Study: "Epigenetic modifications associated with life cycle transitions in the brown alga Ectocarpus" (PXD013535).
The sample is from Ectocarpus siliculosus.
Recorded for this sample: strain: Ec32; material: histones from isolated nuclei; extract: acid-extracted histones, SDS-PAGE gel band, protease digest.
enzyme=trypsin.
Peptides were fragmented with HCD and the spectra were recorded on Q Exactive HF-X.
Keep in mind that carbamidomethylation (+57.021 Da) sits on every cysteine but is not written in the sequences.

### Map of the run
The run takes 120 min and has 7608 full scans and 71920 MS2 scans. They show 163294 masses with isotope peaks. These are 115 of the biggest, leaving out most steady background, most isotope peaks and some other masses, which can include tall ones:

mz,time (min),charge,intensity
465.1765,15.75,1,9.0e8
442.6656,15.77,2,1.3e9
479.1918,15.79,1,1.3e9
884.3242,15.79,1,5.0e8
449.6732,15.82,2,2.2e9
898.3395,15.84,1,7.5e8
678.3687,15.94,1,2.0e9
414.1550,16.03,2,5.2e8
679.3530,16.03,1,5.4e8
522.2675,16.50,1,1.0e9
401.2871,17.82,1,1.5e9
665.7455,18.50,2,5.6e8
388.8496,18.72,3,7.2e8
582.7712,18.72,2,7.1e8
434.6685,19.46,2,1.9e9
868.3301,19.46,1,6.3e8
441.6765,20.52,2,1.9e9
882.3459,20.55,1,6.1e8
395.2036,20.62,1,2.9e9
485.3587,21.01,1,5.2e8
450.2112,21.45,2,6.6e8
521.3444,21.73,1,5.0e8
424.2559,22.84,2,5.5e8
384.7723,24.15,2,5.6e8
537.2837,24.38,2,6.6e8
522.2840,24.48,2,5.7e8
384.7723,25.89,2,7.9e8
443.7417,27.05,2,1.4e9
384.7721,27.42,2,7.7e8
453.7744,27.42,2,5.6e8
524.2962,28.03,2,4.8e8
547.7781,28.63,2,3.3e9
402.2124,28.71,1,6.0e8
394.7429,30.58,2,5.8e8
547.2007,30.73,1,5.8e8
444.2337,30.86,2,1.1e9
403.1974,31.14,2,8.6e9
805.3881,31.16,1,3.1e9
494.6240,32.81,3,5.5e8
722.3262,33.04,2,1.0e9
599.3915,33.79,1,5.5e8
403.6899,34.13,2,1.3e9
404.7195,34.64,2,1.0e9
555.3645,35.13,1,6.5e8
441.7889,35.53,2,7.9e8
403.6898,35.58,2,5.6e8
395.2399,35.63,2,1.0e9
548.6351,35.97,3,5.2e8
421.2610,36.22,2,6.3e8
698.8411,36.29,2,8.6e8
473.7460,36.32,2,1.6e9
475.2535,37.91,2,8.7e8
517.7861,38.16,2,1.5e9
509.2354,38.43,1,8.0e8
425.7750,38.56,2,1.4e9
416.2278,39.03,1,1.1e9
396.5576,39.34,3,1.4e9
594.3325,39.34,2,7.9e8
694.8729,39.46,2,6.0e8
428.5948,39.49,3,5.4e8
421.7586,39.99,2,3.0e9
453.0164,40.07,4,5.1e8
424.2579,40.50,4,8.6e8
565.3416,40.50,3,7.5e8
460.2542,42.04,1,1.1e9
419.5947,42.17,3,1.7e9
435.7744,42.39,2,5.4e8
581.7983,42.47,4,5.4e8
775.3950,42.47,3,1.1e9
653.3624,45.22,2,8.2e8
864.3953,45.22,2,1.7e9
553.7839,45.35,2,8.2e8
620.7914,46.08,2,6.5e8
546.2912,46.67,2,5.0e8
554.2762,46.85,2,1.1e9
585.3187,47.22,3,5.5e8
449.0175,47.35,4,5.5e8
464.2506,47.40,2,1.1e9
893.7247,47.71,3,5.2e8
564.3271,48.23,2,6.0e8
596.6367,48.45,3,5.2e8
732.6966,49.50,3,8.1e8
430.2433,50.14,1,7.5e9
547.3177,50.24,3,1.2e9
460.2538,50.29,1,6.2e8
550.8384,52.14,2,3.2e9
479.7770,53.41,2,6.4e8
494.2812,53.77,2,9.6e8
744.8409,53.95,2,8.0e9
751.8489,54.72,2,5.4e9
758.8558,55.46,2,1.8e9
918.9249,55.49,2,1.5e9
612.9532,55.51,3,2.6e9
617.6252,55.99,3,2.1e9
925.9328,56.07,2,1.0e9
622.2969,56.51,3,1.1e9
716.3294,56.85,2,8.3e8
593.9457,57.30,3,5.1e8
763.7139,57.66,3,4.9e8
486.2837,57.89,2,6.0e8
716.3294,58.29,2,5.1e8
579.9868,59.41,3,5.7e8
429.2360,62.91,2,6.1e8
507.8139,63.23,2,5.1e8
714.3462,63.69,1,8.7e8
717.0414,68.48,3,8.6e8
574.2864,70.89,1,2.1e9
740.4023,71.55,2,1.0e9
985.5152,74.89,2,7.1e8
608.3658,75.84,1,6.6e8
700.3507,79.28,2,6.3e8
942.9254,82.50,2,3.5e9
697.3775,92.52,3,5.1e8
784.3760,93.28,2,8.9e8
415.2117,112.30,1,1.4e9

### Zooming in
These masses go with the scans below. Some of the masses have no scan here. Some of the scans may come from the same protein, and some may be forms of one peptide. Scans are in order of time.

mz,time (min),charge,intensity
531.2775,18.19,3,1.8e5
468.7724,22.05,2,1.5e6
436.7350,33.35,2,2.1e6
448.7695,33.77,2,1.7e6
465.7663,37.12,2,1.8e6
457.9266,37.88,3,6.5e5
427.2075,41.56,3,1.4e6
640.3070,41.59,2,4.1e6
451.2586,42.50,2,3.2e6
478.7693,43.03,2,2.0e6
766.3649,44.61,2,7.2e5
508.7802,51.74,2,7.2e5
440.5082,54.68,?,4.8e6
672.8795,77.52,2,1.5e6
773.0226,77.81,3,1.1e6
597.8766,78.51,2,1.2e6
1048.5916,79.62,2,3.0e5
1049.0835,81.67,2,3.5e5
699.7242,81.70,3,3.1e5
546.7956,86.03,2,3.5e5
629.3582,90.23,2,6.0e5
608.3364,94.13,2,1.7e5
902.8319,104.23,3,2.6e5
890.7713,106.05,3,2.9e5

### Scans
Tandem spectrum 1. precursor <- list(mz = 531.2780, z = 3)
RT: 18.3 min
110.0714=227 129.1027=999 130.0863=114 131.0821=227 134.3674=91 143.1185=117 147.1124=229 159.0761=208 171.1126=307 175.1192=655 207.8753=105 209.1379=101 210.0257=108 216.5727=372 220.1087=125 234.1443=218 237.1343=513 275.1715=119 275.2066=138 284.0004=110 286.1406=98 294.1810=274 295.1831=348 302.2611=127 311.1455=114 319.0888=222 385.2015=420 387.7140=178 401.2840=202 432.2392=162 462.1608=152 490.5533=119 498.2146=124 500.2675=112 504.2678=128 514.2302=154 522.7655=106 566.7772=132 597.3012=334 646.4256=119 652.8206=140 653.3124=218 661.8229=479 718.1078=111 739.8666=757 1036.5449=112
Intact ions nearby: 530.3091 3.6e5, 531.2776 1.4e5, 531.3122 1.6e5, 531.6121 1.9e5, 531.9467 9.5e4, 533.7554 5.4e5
Plausible peptides:
1. LGVETSDEDKDKKK: 98%
Fragment ions: y1-H2O = 129.1027, y1-NH3 = 130.0863, a2 = 143.1185, y1 = 147.1124, b2 = 171.1126, y2 = 275.2066, int GVE = 286.1406, b5 = 500.2675, y10(2+) = 597.3012, y5 = 646.4256, y11-H2O(2+) = 652.8206, y11-NH3(2+) = 653.3124, y11(2+) = 661.8229, y13(2+) = 739.8666

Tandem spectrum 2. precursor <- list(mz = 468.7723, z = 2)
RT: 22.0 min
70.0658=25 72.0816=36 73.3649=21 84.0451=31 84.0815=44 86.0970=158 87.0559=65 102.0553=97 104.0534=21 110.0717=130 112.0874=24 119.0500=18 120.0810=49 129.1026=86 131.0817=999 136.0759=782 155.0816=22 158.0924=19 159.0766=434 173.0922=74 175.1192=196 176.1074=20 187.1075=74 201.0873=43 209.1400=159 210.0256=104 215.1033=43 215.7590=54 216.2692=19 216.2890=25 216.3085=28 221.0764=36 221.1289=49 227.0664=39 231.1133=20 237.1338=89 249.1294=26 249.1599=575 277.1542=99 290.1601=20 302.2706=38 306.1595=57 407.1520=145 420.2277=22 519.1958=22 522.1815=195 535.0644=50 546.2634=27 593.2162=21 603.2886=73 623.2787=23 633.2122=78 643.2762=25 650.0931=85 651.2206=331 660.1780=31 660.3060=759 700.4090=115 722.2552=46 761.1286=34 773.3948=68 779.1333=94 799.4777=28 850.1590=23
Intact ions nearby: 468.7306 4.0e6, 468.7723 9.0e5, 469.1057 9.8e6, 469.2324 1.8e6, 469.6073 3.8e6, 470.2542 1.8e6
Plausible peptides:
1. HVAQLAAAR: 90%
Fragment ions: imm V = 72.0816, imm Q-NH3 = 84.0451, imm L/I = 86.0970, imm H = 110.0717, imm R-NH3 = 112.0874, y1-NH3 = 158.0924, y1 = 175.1192, a2 = 209.1400, b2 = 237.1338, b3-H2O = 290.1601, y7 = 700.4090, y8 = 799.4777

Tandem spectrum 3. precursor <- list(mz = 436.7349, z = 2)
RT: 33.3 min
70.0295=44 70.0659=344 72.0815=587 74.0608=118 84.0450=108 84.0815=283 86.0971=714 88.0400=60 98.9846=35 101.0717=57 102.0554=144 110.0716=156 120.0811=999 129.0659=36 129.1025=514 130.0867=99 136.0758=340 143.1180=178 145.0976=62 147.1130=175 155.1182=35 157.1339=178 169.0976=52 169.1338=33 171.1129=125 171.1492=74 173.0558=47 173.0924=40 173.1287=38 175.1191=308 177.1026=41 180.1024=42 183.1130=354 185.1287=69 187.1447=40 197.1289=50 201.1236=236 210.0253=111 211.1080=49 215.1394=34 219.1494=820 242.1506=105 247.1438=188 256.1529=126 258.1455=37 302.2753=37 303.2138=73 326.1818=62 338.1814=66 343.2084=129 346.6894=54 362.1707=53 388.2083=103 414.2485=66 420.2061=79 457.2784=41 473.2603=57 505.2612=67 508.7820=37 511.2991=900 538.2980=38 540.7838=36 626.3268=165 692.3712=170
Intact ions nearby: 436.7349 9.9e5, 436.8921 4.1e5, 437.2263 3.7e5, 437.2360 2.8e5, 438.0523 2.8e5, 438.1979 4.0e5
Plausible peptides:
1. FVDPAPAR: 98%
Fragment ions: imm P = 70.0659, imm V = 72.0815, imm D = 88.0400, imm F = 120.0811, int PA = 169.0976, y1 = 175.1191, a2 = 219.1494, b2 = 247.1438, y5(2+) = 256.1529, y3-NH3 = 326.1818, y3 = 343.2084, b3 = 362.1707, y4 = 414.2485, y5 = 511.2991, y6 = 626.3268

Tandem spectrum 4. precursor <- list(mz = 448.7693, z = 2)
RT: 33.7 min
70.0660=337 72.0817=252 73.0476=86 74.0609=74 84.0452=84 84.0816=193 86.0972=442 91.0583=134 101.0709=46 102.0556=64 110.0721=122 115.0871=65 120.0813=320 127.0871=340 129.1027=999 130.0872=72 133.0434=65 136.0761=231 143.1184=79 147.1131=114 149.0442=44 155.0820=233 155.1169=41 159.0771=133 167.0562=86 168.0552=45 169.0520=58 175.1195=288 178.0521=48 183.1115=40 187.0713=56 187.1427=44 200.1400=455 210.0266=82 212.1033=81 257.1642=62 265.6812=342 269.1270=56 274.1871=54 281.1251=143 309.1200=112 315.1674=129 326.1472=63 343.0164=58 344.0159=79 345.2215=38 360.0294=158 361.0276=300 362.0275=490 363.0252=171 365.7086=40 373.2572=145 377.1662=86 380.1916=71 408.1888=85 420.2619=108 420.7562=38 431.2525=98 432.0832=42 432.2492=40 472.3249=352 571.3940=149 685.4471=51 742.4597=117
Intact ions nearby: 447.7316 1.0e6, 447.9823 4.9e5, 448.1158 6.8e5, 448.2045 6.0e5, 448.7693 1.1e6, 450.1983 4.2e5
Plausible peptides:
1. GPGNVVVVR: 99%
Fragment ions: imm P = 70.0660, imm V = 72.0817, a2 = 127.0871, b2 = 155.0820, y1 = 175.1195, b3 = 212.1033, y2-NH3 = 257.1642, int PGN = 269.1270, y2 = 274.1871, b4-NH3 = 309.1200, b4 = 326.1472, y3 = 373.2572, b5-NH3 = 408.1888, y8(2+) = 420.2619, y4 = 472.3249, y5 = 571.3940, y7 = 742.4597

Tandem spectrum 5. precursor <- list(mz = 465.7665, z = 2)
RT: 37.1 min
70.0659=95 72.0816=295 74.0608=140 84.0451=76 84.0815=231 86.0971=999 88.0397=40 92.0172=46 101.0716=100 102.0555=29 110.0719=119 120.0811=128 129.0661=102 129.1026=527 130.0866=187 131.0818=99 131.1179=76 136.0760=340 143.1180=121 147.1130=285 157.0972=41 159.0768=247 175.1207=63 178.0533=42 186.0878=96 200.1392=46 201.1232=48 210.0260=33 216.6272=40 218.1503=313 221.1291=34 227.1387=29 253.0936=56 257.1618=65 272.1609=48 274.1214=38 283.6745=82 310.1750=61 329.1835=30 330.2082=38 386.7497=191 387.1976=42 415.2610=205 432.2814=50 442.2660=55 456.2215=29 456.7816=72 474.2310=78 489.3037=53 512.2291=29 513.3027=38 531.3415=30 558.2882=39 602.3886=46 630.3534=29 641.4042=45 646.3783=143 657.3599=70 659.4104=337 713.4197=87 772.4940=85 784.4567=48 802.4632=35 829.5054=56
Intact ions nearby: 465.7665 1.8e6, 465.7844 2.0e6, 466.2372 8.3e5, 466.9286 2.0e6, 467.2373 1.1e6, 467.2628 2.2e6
Plausible peptides:
1. AGGVDVTIAK: 99%
Fragment ions: imm V = 72.0816, imm T = 74.0608, imm K-NH3 = 84.0815, imm L/I = 86.0971, imm D = 88.0397, a2 = 101.0716, b2 = 129.0661, y1-H2O = 129.1026, y1-NH3 = 130.0866, y1 = 147.1130, b3 = 186.0878, y2-H2O = 200.1392, y2-NH3 = 201.1232, y2 = 218.1503, y4 = 432.2814, y6 = 646.3783, y8-H2O = 784.4567, y8 = 802.4632

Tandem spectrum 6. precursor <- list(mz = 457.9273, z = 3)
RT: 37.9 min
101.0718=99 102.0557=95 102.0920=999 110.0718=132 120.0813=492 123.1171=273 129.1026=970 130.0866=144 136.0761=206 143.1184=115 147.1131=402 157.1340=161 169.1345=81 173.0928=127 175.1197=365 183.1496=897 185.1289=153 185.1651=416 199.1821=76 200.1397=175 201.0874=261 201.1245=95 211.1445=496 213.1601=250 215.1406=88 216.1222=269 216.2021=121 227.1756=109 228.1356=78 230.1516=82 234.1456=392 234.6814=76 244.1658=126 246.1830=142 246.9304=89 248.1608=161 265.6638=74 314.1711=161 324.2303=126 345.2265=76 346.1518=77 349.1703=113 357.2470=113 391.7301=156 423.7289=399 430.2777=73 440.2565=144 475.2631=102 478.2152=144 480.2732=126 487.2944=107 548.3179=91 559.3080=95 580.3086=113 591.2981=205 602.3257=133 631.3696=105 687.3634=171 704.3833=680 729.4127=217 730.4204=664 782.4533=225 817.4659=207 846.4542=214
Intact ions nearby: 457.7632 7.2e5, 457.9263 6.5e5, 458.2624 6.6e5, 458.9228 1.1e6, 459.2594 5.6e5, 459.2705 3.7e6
Plausible peptides:
1. VLAEIPM(+15.99)KEAVR: 90%
Fragment ions: imm E = 102.0557, y1 = 175.1197, a2 = 185.1651, b2 = 213.1601, y3 = 345.2265, y7-CH4SO(2+) = 391.7301, y7(2+) = 423.7289, y8(2+) = 480.2732, y10-CH4SO(2+) = 548.3179, y10(2+) = 580.3086, y7-CH4SO = 782.4533, y7 = 846.4542

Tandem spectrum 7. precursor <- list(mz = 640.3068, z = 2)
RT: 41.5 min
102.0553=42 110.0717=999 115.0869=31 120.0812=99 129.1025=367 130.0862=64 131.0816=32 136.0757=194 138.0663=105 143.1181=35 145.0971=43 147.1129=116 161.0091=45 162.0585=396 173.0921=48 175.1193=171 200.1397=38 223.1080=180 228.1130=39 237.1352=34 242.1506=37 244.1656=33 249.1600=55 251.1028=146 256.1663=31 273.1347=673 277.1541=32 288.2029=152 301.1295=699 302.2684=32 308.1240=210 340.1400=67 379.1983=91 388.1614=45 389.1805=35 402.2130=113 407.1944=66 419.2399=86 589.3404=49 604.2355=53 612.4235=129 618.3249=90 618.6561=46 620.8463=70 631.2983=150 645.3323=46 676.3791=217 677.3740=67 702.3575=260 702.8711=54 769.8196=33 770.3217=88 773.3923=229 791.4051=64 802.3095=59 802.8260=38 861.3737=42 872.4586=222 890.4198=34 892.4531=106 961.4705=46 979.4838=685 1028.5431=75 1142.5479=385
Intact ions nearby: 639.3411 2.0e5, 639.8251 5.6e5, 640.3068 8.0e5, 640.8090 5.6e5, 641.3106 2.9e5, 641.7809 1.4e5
Plausible peptides:
1. HYSTDSGLPFR: 99%
Fragment ions: imm H = 110.0717, imm F = 120.0812, imm Y = 136.0757, y1 = 175.1193, int YS-CO = 223.1080, int YS = 251.1028, a2 = 273.1347, b2 = 301.1295, b3 = 388.1614, y3-NH3 = 402.2130, y3 = 419.2399, y5 = 589.3404, b5 = 604.2355, precursor-H2O(2+) = 631.2983, y6 = 676.3791, y7-H2O = 773.3923, y7 = 791.4051, b8 = 861.3737, y8 = 892.4531, y9-H2O = 961.4705, y9 = 979.4838, y10 = 1142.5479

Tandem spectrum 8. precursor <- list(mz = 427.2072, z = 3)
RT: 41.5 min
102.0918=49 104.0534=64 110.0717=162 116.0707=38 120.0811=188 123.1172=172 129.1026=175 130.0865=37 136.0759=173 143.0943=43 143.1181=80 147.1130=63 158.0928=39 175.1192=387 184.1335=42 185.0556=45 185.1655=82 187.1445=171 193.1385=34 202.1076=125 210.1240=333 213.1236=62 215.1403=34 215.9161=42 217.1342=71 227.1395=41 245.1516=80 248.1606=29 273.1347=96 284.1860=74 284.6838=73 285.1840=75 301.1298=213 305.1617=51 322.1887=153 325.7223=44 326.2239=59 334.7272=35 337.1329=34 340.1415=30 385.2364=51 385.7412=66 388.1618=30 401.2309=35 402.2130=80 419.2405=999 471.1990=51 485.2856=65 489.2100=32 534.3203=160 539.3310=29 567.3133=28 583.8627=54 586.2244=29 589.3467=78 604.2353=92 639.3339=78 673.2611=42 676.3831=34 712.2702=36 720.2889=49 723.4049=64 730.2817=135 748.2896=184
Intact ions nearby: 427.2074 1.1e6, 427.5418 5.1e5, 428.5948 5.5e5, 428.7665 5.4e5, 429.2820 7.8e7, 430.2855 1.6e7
Same neutral mass as scan 7, at another charge and at about the same time. Recurring here: scan 7's b2, b3, b5, y1, y3, y5 and y6.
Plausible peptides:
1. HYSTDSGLPFR: 99%
Fragment ions: imm H = 110.0717, imm F = 120.0811, imm Y = 136.0759, y1-NH3 = 158.0928, y1 = 175.1192, y3(2+) = 210.1240, a2 = 273.1347, b2 = 301.1298, y2-NH3 = 305.1617, y2 = 322.1887, b6-H2O(2+) = 337.1329, b3 = 388.1618, y3-H2O = 401.2309, y3-NH3 = 402.2130, y3 = 419.2405, b4-H2O = 471.1990, b4 = 489.2100, b5-H2O = 586.2244, y5 = 589.3467, b5 = 604.2353, b6-H2O = 673.2611, y6 = 676.3831, b7-H2O = 730.2817, b7 = 748.2896

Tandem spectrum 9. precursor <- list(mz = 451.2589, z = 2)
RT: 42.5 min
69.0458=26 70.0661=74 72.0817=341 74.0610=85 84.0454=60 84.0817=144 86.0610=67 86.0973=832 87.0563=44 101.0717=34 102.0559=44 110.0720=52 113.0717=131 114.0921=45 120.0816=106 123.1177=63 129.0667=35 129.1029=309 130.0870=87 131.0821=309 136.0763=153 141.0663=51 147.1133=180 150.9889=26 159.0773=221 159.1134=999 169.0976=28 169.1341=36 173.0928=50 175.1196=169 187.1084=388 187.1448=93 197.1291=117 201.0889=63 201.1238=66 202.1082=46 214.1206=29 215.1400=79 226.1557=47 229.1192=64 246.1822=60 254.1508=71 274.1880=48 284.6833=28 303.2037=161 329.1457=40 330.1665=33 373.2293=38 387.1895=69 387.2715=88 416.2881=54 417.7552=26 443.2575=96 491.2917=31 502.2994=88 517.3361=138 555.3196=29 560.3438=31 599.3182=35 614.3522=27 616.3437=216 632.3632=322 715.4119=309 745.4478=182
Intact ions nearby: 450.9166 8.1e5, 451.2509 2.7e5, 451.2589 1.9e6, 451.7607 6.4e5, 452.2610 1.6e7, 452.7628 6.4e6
Plausible peptides:
1. SVVNDIVR: 99%
Fragment ions: imm V = 72.0817, imm L/I = 86.0973, imm N = 87.0563, a2 = 159.1134, b2-H2O = 169.0976, y1 = 175.1196, b2 = 187.1084, int DI-CO = 201.1238, int VN = 214.1206, int DI = 229.1192, y2 = 274.1880, int VND = 329.1457, y3 = 387.2715, y4 = 502.2994, y5-NH3 = 599.3182, y5 = 616.3437, y6 = 715.4119

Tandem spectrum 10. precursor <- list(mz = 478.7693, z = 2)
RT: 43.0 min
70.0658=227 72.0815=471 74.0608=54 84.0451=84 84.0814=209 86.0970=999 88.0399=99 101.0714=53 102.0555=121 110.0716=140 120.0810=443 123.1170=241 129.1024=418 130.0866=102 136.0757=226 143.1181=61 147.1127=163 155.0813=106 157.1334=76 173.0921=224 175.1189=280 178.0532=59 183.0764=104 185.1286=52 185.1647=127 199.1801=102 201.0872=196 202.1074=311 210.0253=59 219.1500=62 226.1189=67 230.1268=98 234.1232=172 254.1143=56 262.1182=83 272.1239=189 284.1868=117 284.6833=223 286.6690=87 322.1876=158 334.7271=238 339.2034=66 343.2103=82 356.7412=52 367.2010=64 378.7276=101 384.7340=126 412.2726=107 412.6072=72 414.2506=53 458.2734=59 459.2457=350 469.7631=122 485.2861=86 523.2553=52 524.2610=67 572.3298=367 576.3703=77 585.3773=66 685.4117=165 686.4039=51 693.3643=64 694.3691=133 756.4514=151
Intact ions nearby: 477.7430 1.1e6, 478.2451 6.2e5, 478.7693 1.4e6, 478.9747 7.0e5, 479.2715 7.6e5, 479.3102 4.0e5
Plausible peptides:
1. EAALLHFR: 99%
Fragment ions: imm E-H2O = 84.0451, imm L/I = 86.0970, a1 = 102.0555, imm H = 110.0716, imm F = 120.0810, int AL-CO = 157.1334, a2 = 173.0921, y1 = 175.1189, b2-H2O = 183.0764, int AL = 185.1286, b2 = 201.0872, b3-H2O = 254.1143, b3 = 272.1239, y4(2+) = 286.6690, y2 = 322.1876, y5(2+) = 343.2103, b4-H2O = 367.2010, y6(2+) = 378.7276, y7(2+) = 414.2506, y3 = 459.2457, precursor-H2O(2+) = 469.7631, y4 = 572.3298, y5 = 685.4117, y6 = 756.4514

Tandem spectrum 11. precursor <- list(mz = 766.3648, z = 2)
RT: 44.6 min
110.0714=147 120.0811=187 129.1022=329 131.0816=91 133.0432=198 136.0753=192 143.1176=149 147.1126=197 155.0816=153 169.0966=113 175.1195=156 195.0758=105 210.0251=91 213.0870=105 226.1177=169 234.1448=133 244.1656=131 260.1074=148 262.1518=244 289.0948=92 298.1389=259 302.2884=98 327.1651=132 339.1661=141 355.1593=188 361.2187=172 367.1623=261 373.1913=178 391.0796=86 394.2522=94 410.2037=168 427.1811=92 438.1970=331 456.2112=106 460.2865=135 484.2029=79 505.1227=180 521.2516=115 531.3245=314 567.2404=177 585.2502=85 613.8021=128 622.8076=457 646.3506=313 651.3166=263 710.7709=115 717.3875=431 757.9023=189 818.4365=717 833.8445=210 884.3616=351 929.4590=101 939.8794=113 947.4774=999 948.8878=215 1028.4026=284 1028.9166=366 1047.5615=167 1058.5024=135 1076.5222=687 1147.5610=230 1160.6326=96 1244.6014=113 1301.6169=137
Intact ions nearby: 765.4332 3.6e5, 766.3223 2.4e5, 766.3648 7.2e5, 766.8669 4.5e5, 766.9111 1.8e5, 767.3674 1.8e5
Plausible peptides:
1. ETGPAEETADAVVRS: 99%
Fragment ions: int GP = 155.0816, int PA = 169.0966, b2-H2O = 213.0870, int GPA = 226.1177, y2 = 262.1518, int PAE = 298.1389, int TGPA = 327.1651, int GPAE = 355.1593, y3 = 361.2187, b4-H2O = 367.1623, int PAEE = 427.1811, b5-H2O = 438.1970, b5 = 456.2112, y4 = 460.2865, y5 = 531.3245, b6-H2O = 567.2404, b6 = 585.2502, y12-H2O(2+) = 613.8021, y12(2+) = 622.8076, y6 = 646.3506, y13(2+) = 651.3166, y7 = 717.3875, y8 = 818.4365, y9-H2O = 929.4590, y9 = 947.4774, y10-H2O = 1058.5024, y10 = 1076.5222, y11 = 1147.5610, y12 = 1244.6014

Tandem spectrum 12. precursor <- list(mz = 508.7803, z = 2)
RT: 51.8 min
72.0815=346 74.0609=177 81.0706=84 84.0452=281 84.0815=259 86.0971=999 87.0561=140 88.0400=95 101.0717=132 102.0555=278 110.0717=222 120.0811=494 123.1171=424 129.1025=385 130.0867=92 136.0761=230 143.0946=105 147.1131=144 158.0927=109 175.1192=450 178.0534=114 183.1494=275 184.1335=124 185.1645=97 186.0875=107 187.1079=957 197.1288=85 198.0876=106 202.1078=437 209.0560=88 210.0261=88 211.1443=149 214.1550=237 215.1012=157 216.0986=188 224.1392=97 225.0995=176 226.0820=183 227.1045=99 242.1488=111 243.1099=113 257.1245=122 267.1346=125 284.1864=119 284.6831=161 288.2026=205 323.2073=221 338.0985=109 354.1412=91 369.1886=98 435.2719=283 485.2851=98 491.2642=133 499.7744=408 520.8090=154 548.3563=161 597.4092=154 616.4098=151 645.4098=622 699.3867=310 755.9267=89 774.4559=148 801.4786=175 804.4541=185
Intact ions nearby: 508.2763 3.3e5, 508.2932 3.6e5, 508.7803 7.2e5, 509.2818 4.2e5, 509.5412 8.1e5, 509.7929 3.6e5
Plausible peptides:
1. QNEPLFLR: 99%
Fragment ions: imm E-H2O = 84.0452, imm L/I = 86.0971, imm N = 87.0561, a1 = 101.0717, imm E = 102.0555, imm F = 120.0811, y1-NH3 = 158.0927, y1 = 175.1192, b2-H2O = 225.0995, b2-NH3 = 226.0820, b2 = 243.1099, y2 = 288.2026, y5(2+) = 323.2073, b3-H2O = 354.1412, y3 = 435.2719, precursor-H2O(2+) = 499.7744, y4 = 548.3563, y5 = 645.4098, y6 = 774.4559

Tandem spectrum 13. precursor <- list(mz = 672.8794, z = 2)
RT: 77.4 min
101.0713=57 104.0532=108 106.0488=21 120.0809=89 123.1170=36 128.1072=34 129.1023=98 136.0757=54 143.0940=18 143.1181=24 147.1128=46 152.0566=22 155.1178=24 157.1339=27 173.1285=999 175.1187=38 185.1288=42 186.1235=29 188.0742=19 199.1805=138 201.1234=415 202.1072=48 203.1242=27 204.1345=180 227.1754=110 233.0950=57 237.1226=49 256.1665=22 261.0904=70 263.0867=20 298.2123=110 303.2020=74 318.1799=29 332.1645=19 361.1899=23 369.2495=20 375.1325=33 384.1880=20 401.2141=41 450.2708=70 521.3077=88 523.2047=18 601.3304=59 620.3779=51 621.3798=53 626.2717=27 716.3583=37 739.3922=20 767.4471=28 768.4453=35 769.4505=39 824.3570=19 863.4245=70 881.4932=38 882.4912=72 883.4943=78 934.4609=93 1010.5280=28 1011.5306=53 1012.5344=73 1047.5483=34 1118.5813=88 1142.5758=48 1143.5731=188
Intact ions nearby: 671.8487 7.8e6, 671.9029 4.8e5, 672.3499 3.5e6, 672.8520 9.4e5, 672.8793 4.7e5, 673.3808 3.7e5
Plausible peptides:
1. LIALAFDSLPER: 99%
Fragment ions: imm F = 120.0809, y1 = 175.1187, a2 = 199.1805, b2 = 227.1754, b3 = 298.2123, y3-NH3 = 384.1880, y3 = 401.2141, y5 = 601.3304, y6 = 716.3583, y7 = 863.4245, y8 = 934.4609, y9 = 1047.5483, y10 = 1118.5813

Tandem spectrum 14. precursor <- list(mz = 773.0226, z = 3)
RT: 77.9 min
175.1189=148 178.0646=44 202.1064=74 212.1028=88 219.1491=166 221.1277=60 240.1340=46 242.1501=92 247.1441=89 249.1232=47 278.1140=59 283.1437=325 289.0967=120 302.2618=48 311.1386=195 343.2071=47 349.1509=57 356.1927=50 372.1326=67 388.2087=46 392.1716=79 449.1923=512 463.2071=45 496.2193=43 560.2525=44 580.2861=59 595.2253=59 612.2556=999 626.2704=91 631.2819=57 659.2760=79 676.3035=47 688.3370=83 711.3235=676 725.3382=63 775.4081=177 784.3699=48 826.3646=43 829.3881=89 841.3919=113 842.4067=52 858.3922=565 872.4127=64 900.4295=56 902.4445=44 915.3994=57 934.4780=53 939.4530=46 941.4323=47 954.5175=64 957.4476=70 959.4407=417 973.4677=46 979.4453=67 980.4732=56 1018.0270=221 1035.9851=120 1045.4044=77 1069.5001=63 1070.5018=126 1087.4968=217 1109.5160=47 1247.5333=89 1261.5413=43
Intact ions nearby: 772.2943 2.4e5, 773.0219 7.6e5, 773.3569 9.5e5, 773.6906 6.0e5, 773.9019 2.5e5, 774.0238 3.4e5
Plausible peptides: no peptide assigned

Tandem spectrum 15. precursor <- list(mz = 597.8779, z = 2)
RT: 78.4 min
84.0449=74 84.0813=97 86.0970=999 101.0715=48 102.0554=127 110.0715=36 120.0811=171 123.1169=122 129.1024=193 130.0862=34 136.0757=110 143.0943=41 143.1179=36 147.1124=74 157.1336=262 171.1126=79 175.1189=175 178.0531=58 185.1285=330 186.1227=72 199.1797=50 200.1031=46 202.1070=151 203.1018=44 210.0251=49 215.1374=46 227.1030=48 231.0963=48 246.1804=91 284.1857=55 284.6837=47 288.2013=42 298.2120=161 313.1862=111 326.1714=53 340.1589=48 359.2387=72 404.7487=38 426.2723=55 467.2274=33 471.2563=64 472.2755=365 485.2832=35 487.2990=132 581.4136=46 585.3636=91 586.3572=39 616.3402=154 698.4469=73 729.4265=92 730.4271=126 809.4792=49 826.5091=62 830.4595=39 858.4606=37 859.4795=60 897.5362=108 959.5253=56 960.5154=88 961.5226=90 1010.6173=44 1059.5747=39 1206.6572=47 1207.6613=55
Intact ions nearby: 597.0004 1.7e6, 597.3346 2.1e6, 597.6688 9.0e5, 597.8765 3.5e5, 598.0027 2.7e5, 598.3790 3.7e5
Plausible peptides:
1. ALLAQLLPEVK: 99%
Fragment ions: imm E-H2O = 84.0449, imm K-NH3 = 84.0813, imm L/I = 86.0970, imm Q = 101.0715, imm E = 102.0554, y1-H2O = 129.1024, y1-NH3 = 130.0862, y1 = 147.1124, a2 = 157.1336, b2 = 185.1285, int AQ = 200.1031, int PE = 227.1030, y2 = 246.1804, b3 = 298.2120, int LAQ = 313.1862, int PEV = 326.1714, y7-H2O(2+) = 404.7487, int LLAQ = 426.2723, y4 = 472.2755, y5 = 585.3636, y6 = 698.4469, y7-NH3 = 809.4792, y7 = 826.5091, y8 = 897.5362, y9 = 1010.6173
Probably mixed in: IGDGKIFVTELEQAIR (3+, m/z 597.00): b2 = 171.1126, y1 = 175.1189, y2 = 288.2013, y3 = 359.2387, b5 = 471.2563, y4 = 487.2990, y5 = 616.3402, y6 = 729.4265, y7 = 858.4606

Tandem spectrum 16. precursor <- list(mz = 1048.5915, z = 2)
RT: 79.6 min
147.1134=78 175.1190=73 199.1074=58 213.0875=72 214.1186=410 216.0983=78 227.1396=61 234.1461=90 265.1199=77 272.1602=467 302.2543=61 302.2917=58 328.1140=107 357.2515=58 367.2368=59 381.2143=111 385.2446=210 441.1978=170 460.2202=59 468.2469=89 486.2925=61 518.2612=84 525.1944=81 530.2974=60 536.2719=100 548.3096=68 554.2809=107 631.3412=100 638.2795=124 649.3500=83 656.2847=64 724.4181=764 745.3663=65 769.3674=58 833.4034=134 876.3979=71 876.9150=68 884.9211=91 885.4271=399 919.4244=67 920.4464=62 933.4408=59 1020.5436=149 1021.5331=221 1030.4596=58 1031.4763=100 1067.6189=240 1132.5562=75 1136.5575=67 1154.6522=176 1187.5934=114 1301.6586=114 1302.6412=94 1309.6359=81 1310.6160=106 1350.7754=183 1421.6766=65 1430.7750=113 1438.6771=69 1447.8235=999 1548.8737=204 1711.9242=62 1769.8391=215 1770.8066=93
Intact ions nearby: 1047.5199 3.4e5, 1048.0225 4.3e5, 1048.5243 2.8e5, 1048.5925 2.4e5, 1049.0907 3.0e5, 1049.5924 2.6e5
Plausible peptides:
1. SALLYTPPVSPLAQVNGQIK: 90%
Fragment ions: y1 = 147.1134, int TP = 199.1074, int VN = 214.1186, int YT = 265.1199, b3 = 272.1602, a4 = 357.2515, b4-H2O = 367.2368, int PPVS = 381.2143, b4 = 385.2446, b5-H2O = 530.2974, b5 = 548.3096, b6-H2O = 631.3412, b6 = 649.3500, y14(2+) = 724.4181, y10 = 1067.6189, y11 = 1154.6522, y13 = 1350.7754, y14 = 1447.8235, y15 = 1548.8737, y16 = 1711.9242

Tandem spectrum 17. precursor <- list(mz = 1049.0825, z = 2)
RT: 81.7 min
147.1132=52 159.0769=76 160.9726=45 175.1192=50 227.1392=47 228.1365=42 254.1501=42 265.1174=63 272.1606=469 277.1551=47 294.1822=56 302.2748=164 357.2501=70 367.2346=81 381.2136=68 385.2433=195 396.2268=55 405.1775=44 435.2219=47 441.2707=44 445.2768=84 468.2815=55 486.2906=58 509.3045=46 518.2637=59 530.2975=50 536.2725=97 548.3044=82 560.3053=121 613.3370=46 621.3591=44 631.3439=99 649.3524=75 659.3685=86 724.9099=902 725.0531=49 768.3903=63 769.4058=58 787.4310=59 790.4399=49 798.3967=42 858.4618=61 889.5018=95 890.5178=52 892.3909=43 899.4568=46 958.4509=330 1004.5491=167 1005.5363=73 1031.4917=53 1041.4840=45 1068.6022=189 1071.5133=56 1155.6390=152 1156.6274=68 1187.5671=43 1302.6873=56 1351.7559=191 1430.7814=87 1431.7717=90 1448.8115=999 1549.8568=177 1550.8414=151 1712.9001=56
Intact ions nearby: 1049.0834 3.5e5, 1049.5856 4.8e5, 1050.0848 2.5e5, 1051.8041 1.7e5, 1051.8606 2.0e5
Compared with scan 16, the neutral mass is about 0.98 Da heavier. Recurring here: scan 16's b3, b4, b5, b6 and y1. Moved by the same mass, divided by the ion's charge: scan 16's y10 to 1068.6022, y11 to 1155.6390, y13 to 1351.7559, y14 to 1448.8115, y14(2+) to 724.9099.
Plausible peptides:
1. SALLYTPPVSPLAQVN(+0.98)GQIK: 98%
Fragment ions: y1 = 147.1132, b2 = 159.0769, int QV = 228.1365, b3-H2O = 254.1501, int YT = 265.1174, b3 = 272.1606, int LY = 277.1551, int PPV = 294.1822, a4 = 357.2501, b4-H2O = 367.2346, int PPVS = 381.2136, b4 = 385.2433, y4 = 445.2768, int PLAQV = 509.3045, b5-H2O = 530.2975, b5 = 548.3044, y5 = 560.3053, a6 = 621.3591, b6-H2O = 631.3439, b6 = 649.3524, y6 = 659.3685, y14(2+) = 724.9099, y7 = 787.4310, y8 = 858.4618, y10 = 1068.6022, y11 = 1155.6390, y13 = 1351.7559, y14-H2O = 1430.7814, y14-NH3 = 1431.7717, y14 = 1448.8115, y15 = 1549.8568, y16 = 1712.9001

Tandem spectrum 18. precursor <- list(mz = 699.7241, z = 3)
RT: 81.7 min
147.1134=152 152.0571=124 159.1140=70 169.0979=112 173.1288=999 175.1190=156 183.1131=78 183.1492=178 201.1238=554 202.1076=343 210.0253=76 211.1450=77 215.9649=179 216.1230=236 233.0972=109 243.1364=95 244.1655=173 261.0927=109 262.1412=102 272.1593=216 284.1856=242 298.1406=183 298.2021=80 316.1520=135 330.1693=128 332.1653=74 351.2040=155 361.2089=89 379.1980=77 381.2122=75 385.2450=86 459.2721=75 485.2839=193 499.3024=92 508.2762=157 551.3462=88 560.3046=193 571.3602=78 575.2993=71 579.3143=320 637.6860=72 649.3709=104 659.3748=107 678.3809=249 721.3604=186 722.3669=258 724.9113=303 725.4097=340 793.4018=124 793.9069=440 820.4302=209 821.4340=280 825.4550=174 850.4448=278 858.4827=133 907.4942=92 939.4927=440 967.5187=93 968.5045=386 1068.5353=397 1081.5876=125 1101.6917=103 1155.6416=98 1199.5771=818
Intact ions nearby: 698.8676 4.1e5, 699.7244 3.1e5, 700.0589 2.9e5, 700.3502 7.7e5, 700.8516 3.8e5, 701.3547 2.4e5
The same neutral mass as scan 17, in a different charge state and at about the same time. Recurring here: scan 17's b3, b4, y1, y5, y6, y11 and y14(2+).
Plausible peptides:
1. SALLYTPPVSPLAQVN(+0.98)GQIK: 75%
Fragment ions: y1 = 147.1134, a3 = 244.1655, b3 = 272.1593, b4 = 385.2450, y5 = 560.3046, y6 = 659.3748, y14(2+) = 724.9113, y14(2+) M+1 = 725.4097, b8-H2O = 825.4550, y11 = 1155.6416

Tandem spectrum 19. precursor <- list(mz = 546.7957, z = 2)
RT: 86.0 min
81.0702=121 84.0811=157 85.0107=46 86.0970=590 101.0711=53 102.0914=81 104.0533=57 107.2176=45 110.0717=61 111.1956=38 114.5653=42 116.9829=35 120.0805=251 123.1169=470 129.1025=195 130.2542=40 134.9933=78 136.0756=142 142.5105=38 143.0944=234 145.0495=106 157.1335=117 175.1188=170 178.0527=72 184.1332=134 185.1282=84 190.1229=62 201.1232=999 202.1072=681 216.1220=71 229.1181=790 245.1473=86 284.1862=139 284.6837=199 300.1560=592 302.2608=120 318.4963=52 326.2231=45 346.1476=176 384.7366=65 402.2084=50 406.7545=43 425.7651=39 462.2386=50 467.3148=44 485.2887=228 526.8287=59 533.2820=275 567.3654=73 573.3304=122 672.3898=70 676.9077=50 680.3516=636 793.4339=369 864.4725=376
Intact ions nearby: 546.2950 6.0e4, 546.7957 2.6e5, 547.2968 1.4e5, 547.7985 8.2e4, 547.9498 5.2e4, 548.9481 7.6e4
Plausible peptides:
1. DLALFATWR: 99%
Fragment ions: imm L/I = 86.0970, imm F = 120.0805, int LA-CO = 157.1335, y1 = 175.1188, int LA = 185.1282, a2 = 201.1232, b2 = 229.1181, b3 = 300.1560, y4 = 533.2820, y5 = 680.3516, y6 = 793.4339, y7 = 864.4725

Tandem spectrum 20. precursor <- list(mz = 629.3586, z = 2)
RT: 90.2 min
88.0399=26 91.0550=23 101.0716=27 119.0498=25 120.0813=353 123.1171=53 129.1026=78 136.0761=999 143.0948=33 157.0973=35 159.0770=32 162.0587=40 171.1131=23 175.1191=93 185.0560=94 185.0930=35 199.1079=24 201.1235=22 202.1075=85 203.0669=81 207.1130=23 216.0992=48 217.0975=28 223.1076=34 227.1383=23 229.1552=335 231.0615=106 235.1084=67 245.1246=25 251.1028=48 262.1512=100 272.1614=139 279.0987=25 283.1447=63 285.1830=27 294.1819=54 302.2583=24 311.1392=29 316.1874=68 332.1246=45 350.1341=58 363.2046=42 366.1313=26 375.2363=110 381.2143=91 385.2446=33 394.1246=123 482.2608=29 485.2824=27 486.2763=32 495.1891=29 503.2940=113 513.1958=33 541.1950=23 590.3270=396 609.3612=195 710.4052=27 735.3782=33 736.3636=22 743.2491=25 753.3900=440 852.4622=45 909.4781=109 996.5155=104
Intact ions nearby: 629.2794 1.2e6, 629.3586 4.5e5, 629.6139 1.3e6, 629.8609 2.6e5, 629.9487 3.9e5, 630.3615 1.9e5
Against scan 16, the neutral mass is about 838.47 Da lighter. Recurring here: scan 16's b3 and b4. Moved by the same mass: that scan's y10 to 229.1552 (y2 here), y11 to 316.1874 (y3 here), y14 to 609.3612 (y6 here), y15 to 710.4052 (y7 here).
Plausible peptides:
1. SALLYTPPVSPL: 99%
Fragment ions: imm Y = 136.0761, b2 = 159.0770, y2 = 229.1552, b3 = 272.1614, int PPV = 294.1819, y3 = 316.1874, int PPVS = 381.2143, b4 = 385.2446, y6 = 609.3612, y7 = 710.4052

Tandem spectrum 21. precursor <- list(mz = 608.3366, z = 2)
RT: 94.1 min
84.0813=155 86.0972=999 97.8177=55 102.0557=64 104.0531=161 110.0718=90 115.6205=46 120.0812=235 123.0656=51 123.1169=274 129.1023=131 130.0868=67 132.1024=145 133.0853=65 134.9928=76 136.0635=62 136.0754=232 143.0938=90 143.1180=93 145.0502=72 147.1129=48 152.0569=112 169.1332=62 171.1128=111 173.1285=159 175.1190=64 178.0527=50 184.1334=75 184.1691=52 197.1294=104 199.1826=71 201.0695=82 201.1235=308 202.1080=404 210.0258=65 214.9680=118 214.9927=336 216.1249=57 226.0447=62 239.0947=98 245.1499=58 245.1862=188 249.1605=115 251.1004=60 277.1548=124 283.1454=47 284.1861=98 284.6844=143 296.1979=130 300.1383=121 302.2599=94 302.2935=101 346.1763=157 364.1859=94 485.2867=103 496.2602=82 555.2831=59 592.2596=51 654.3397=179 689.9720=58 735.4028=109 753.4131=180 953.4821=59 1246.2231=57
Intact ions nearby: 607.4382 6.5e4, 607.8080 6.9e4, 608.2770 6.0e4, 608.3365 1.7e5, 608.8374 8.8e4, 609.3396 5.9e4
Plausible peptides:
1. VATADPVVMSIL: 99%
Fragment ions: imm L/I = 86.0972, imm M = 104.0531, y1 = 132.1024, a2 = 143.1180, b2 = 171.1128, y2 = 245.1862, int PVV = 296.1979, b6 = 555.2831, b7 = 654.3397, b8-H2O = 735.4028, b8 = 753.4131, b10-H2O = 953.4821

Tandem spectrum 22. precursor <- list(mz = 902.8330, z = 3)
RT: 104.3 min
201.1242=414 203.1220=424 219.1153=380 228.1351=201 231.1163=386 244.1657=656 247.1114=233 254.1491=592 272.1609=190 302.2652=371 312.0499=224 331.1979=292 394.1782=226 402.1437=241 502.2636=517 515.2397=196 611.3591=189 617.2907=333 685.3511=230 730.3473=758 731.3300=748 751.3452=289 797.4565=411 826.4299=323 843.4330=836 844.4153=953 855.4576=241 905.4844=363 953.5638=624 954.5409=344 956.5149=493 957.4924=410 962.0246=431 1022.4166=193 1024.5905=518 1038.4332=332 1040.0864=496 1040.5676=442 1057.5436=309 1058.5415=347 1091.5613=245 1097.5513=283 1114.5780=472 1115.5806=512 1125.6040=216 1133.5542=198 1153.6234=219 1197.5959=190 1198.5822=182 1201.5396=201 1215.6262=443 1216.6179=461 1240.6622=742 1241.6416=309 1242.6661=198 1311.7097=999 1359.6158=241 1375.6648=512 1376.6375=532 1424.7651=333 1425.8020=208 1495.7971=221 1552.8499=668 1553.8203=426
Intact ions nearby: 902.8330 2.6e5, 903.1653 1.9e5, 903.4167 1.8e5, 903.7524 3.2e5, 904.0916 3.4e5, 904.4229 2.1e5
Plausible peptides:
1. VTAADGLGVLSAVGAIASEAGVSVHSVLR: 99%
Fragment ions: b2 = 201.1242, int GLG = 228.1351, a3 = 244.1657, b3-H2O = 254.1491, b3 = 272.1609, b6 = 515.2397, y5 = 611.3591, b8 = 685.3511, y7 = 797.4565, y19(2+) = 905.4844, y9 = 953.5638, y20(2+) = 962.0246, y10 = 1024.5905, y22(2+) = 1040.0864, y11 = 1153.6234, y12 = 1240.6622, y13 = 1311.7097, y14 = 1424.7651, y15 = 1495.7971, y16 = 1552.8499

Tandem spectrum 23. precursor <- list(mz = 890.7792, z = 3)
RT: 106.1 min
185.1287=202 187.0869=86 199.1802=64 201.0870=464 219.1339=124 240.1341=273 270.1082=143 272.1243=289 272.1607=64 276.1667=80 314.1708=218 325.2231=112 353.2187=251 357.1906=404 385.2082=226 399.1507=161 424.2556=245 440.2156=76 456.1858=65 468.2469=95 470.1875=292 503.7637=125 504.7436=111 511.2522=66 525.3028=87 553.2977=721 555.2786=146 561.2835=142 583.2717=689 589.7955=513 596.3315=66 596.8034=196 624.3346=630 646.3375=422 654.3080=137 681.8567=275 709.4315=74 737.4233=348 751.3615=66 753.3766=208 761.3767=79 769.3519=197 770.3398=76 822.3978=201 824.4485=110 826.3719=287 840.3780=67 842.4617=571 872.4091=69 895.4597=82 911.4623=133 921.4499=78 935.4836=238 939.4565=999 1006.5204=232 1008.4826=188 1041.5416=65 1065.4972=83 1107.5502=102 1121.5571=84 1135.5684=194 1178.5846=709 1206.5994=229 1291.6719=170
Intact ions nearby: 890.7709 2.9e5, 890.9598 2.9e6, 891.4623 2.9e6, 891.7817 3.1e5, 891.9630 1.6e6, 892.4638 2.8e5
Plausible peptides: unassigned

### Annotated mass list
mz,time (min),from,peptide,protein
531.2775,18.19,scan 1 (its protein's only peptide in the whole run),LGVETSDEDKDKKK,DUF1995 domain-containing protein (D8LR98) (rests on one peptide)
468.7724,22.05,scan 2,HVAQLAAAR,AMP-dependent synthetase/ligase domain-containing protein (D7G2J8)
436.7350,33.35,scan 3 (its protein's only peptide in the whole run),FVDPAPAR,Uncharacterized protein (D7FKN1) (rests on one peptide)
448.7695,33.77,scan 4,GPGNVVVVR,HSDH
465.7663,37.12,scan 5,AGGVDVTIAK,HSDH
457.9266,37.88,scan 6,VLAEIPM(+15.99)KEAVR,AMP-dependent synthetase/ligase domain-containing protein (D7G2J8)
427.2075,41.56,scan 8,HYSTDSGLPFR,AMP-dependent synthetase/ligase domain-containing protein (D7G2J8)
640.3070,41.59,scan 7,HYSTDSGLPFR,AMP-dependent synthetase/ligase domain-containing protein (D7G2J8)
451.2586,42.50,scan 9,SVVNDIVR,HSDH
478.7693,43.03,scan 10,EAALLHFR,AMP-dependent synthetase/ligase domain-containing protein (D7G2J8)
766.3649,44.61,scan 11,ETGPAEETADAVVRS,Uncharacterized protein (D8LTA2)
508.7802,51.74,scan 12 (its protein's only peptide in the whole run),QNEPLFLR,Trafficking protein particle complex subunit 2-like protein (D8LEU3) (rests on one peptide)
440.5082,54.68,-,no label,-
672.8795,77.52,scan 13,LIALAFDSLPER,Uncharacterized protein (D8LTA2)
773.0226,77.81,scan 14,no label,-
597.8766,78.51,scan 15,ALLAQLLPEVK,HSDH
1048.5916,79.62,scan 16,SALLYTPPVSPLAQVNGQIK,AMP-dependent synthetase/ligase domain-containing protein (D7G2J8)
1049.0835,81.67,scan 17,SALLYTPPVSPLAQVN(+0.98)GQIK,AMP-dependent synthetase/ligase domain-containing protein (D7G2J8)
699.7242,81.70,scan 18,SALLYTPPVSPLAQVN(+0.98)GQIK (uncertain),"AMP-dependent synthetase/ligase domain-containing protein (D7G2J8), if the peptide is right"
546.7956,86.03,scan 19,DLALFATWR,Uncharacterized protein (D8LTA2)
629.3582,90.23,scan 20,SALLYTPPVSPL,AMP-dependent synthetase/ligase domain-containing protein (D7G2J8)
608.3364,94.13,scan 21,VATADPVVMSIL,HSDH
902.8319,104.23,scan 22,VTAADGLGVLSAVGAIASEAGVSVHSVLR,HSDH
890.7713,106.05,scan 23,no label,-

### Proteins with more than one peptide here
- Scans 2, 6, 7, 8, 10, 16, 17 and 20: 6 peptides of AMP-dependent synthetase/ligase domain-containing protein (Esi_0048_0008, D7G2J8). These scans cover residues 66-77, 123-131, 180-190 and 208-235 of its 283 residues. Scan 18 may belong here too.
- Scans 4, 5, 9, 15, 21 and 22: 6 peptides of Homoserine dehydrogenase (HSDH, D8LHG9). These scans cover residues 33-42, 108-118, 284-292, 314-321, 354-382 and 423-434 of its 434 residues.
- Scans 11, 13 and 19: 3 peptides of Uncharacterized protein (Esi_0081_0070, D8LTA2). These scans cover residues 185-196 and 244-267 of its 267 residues.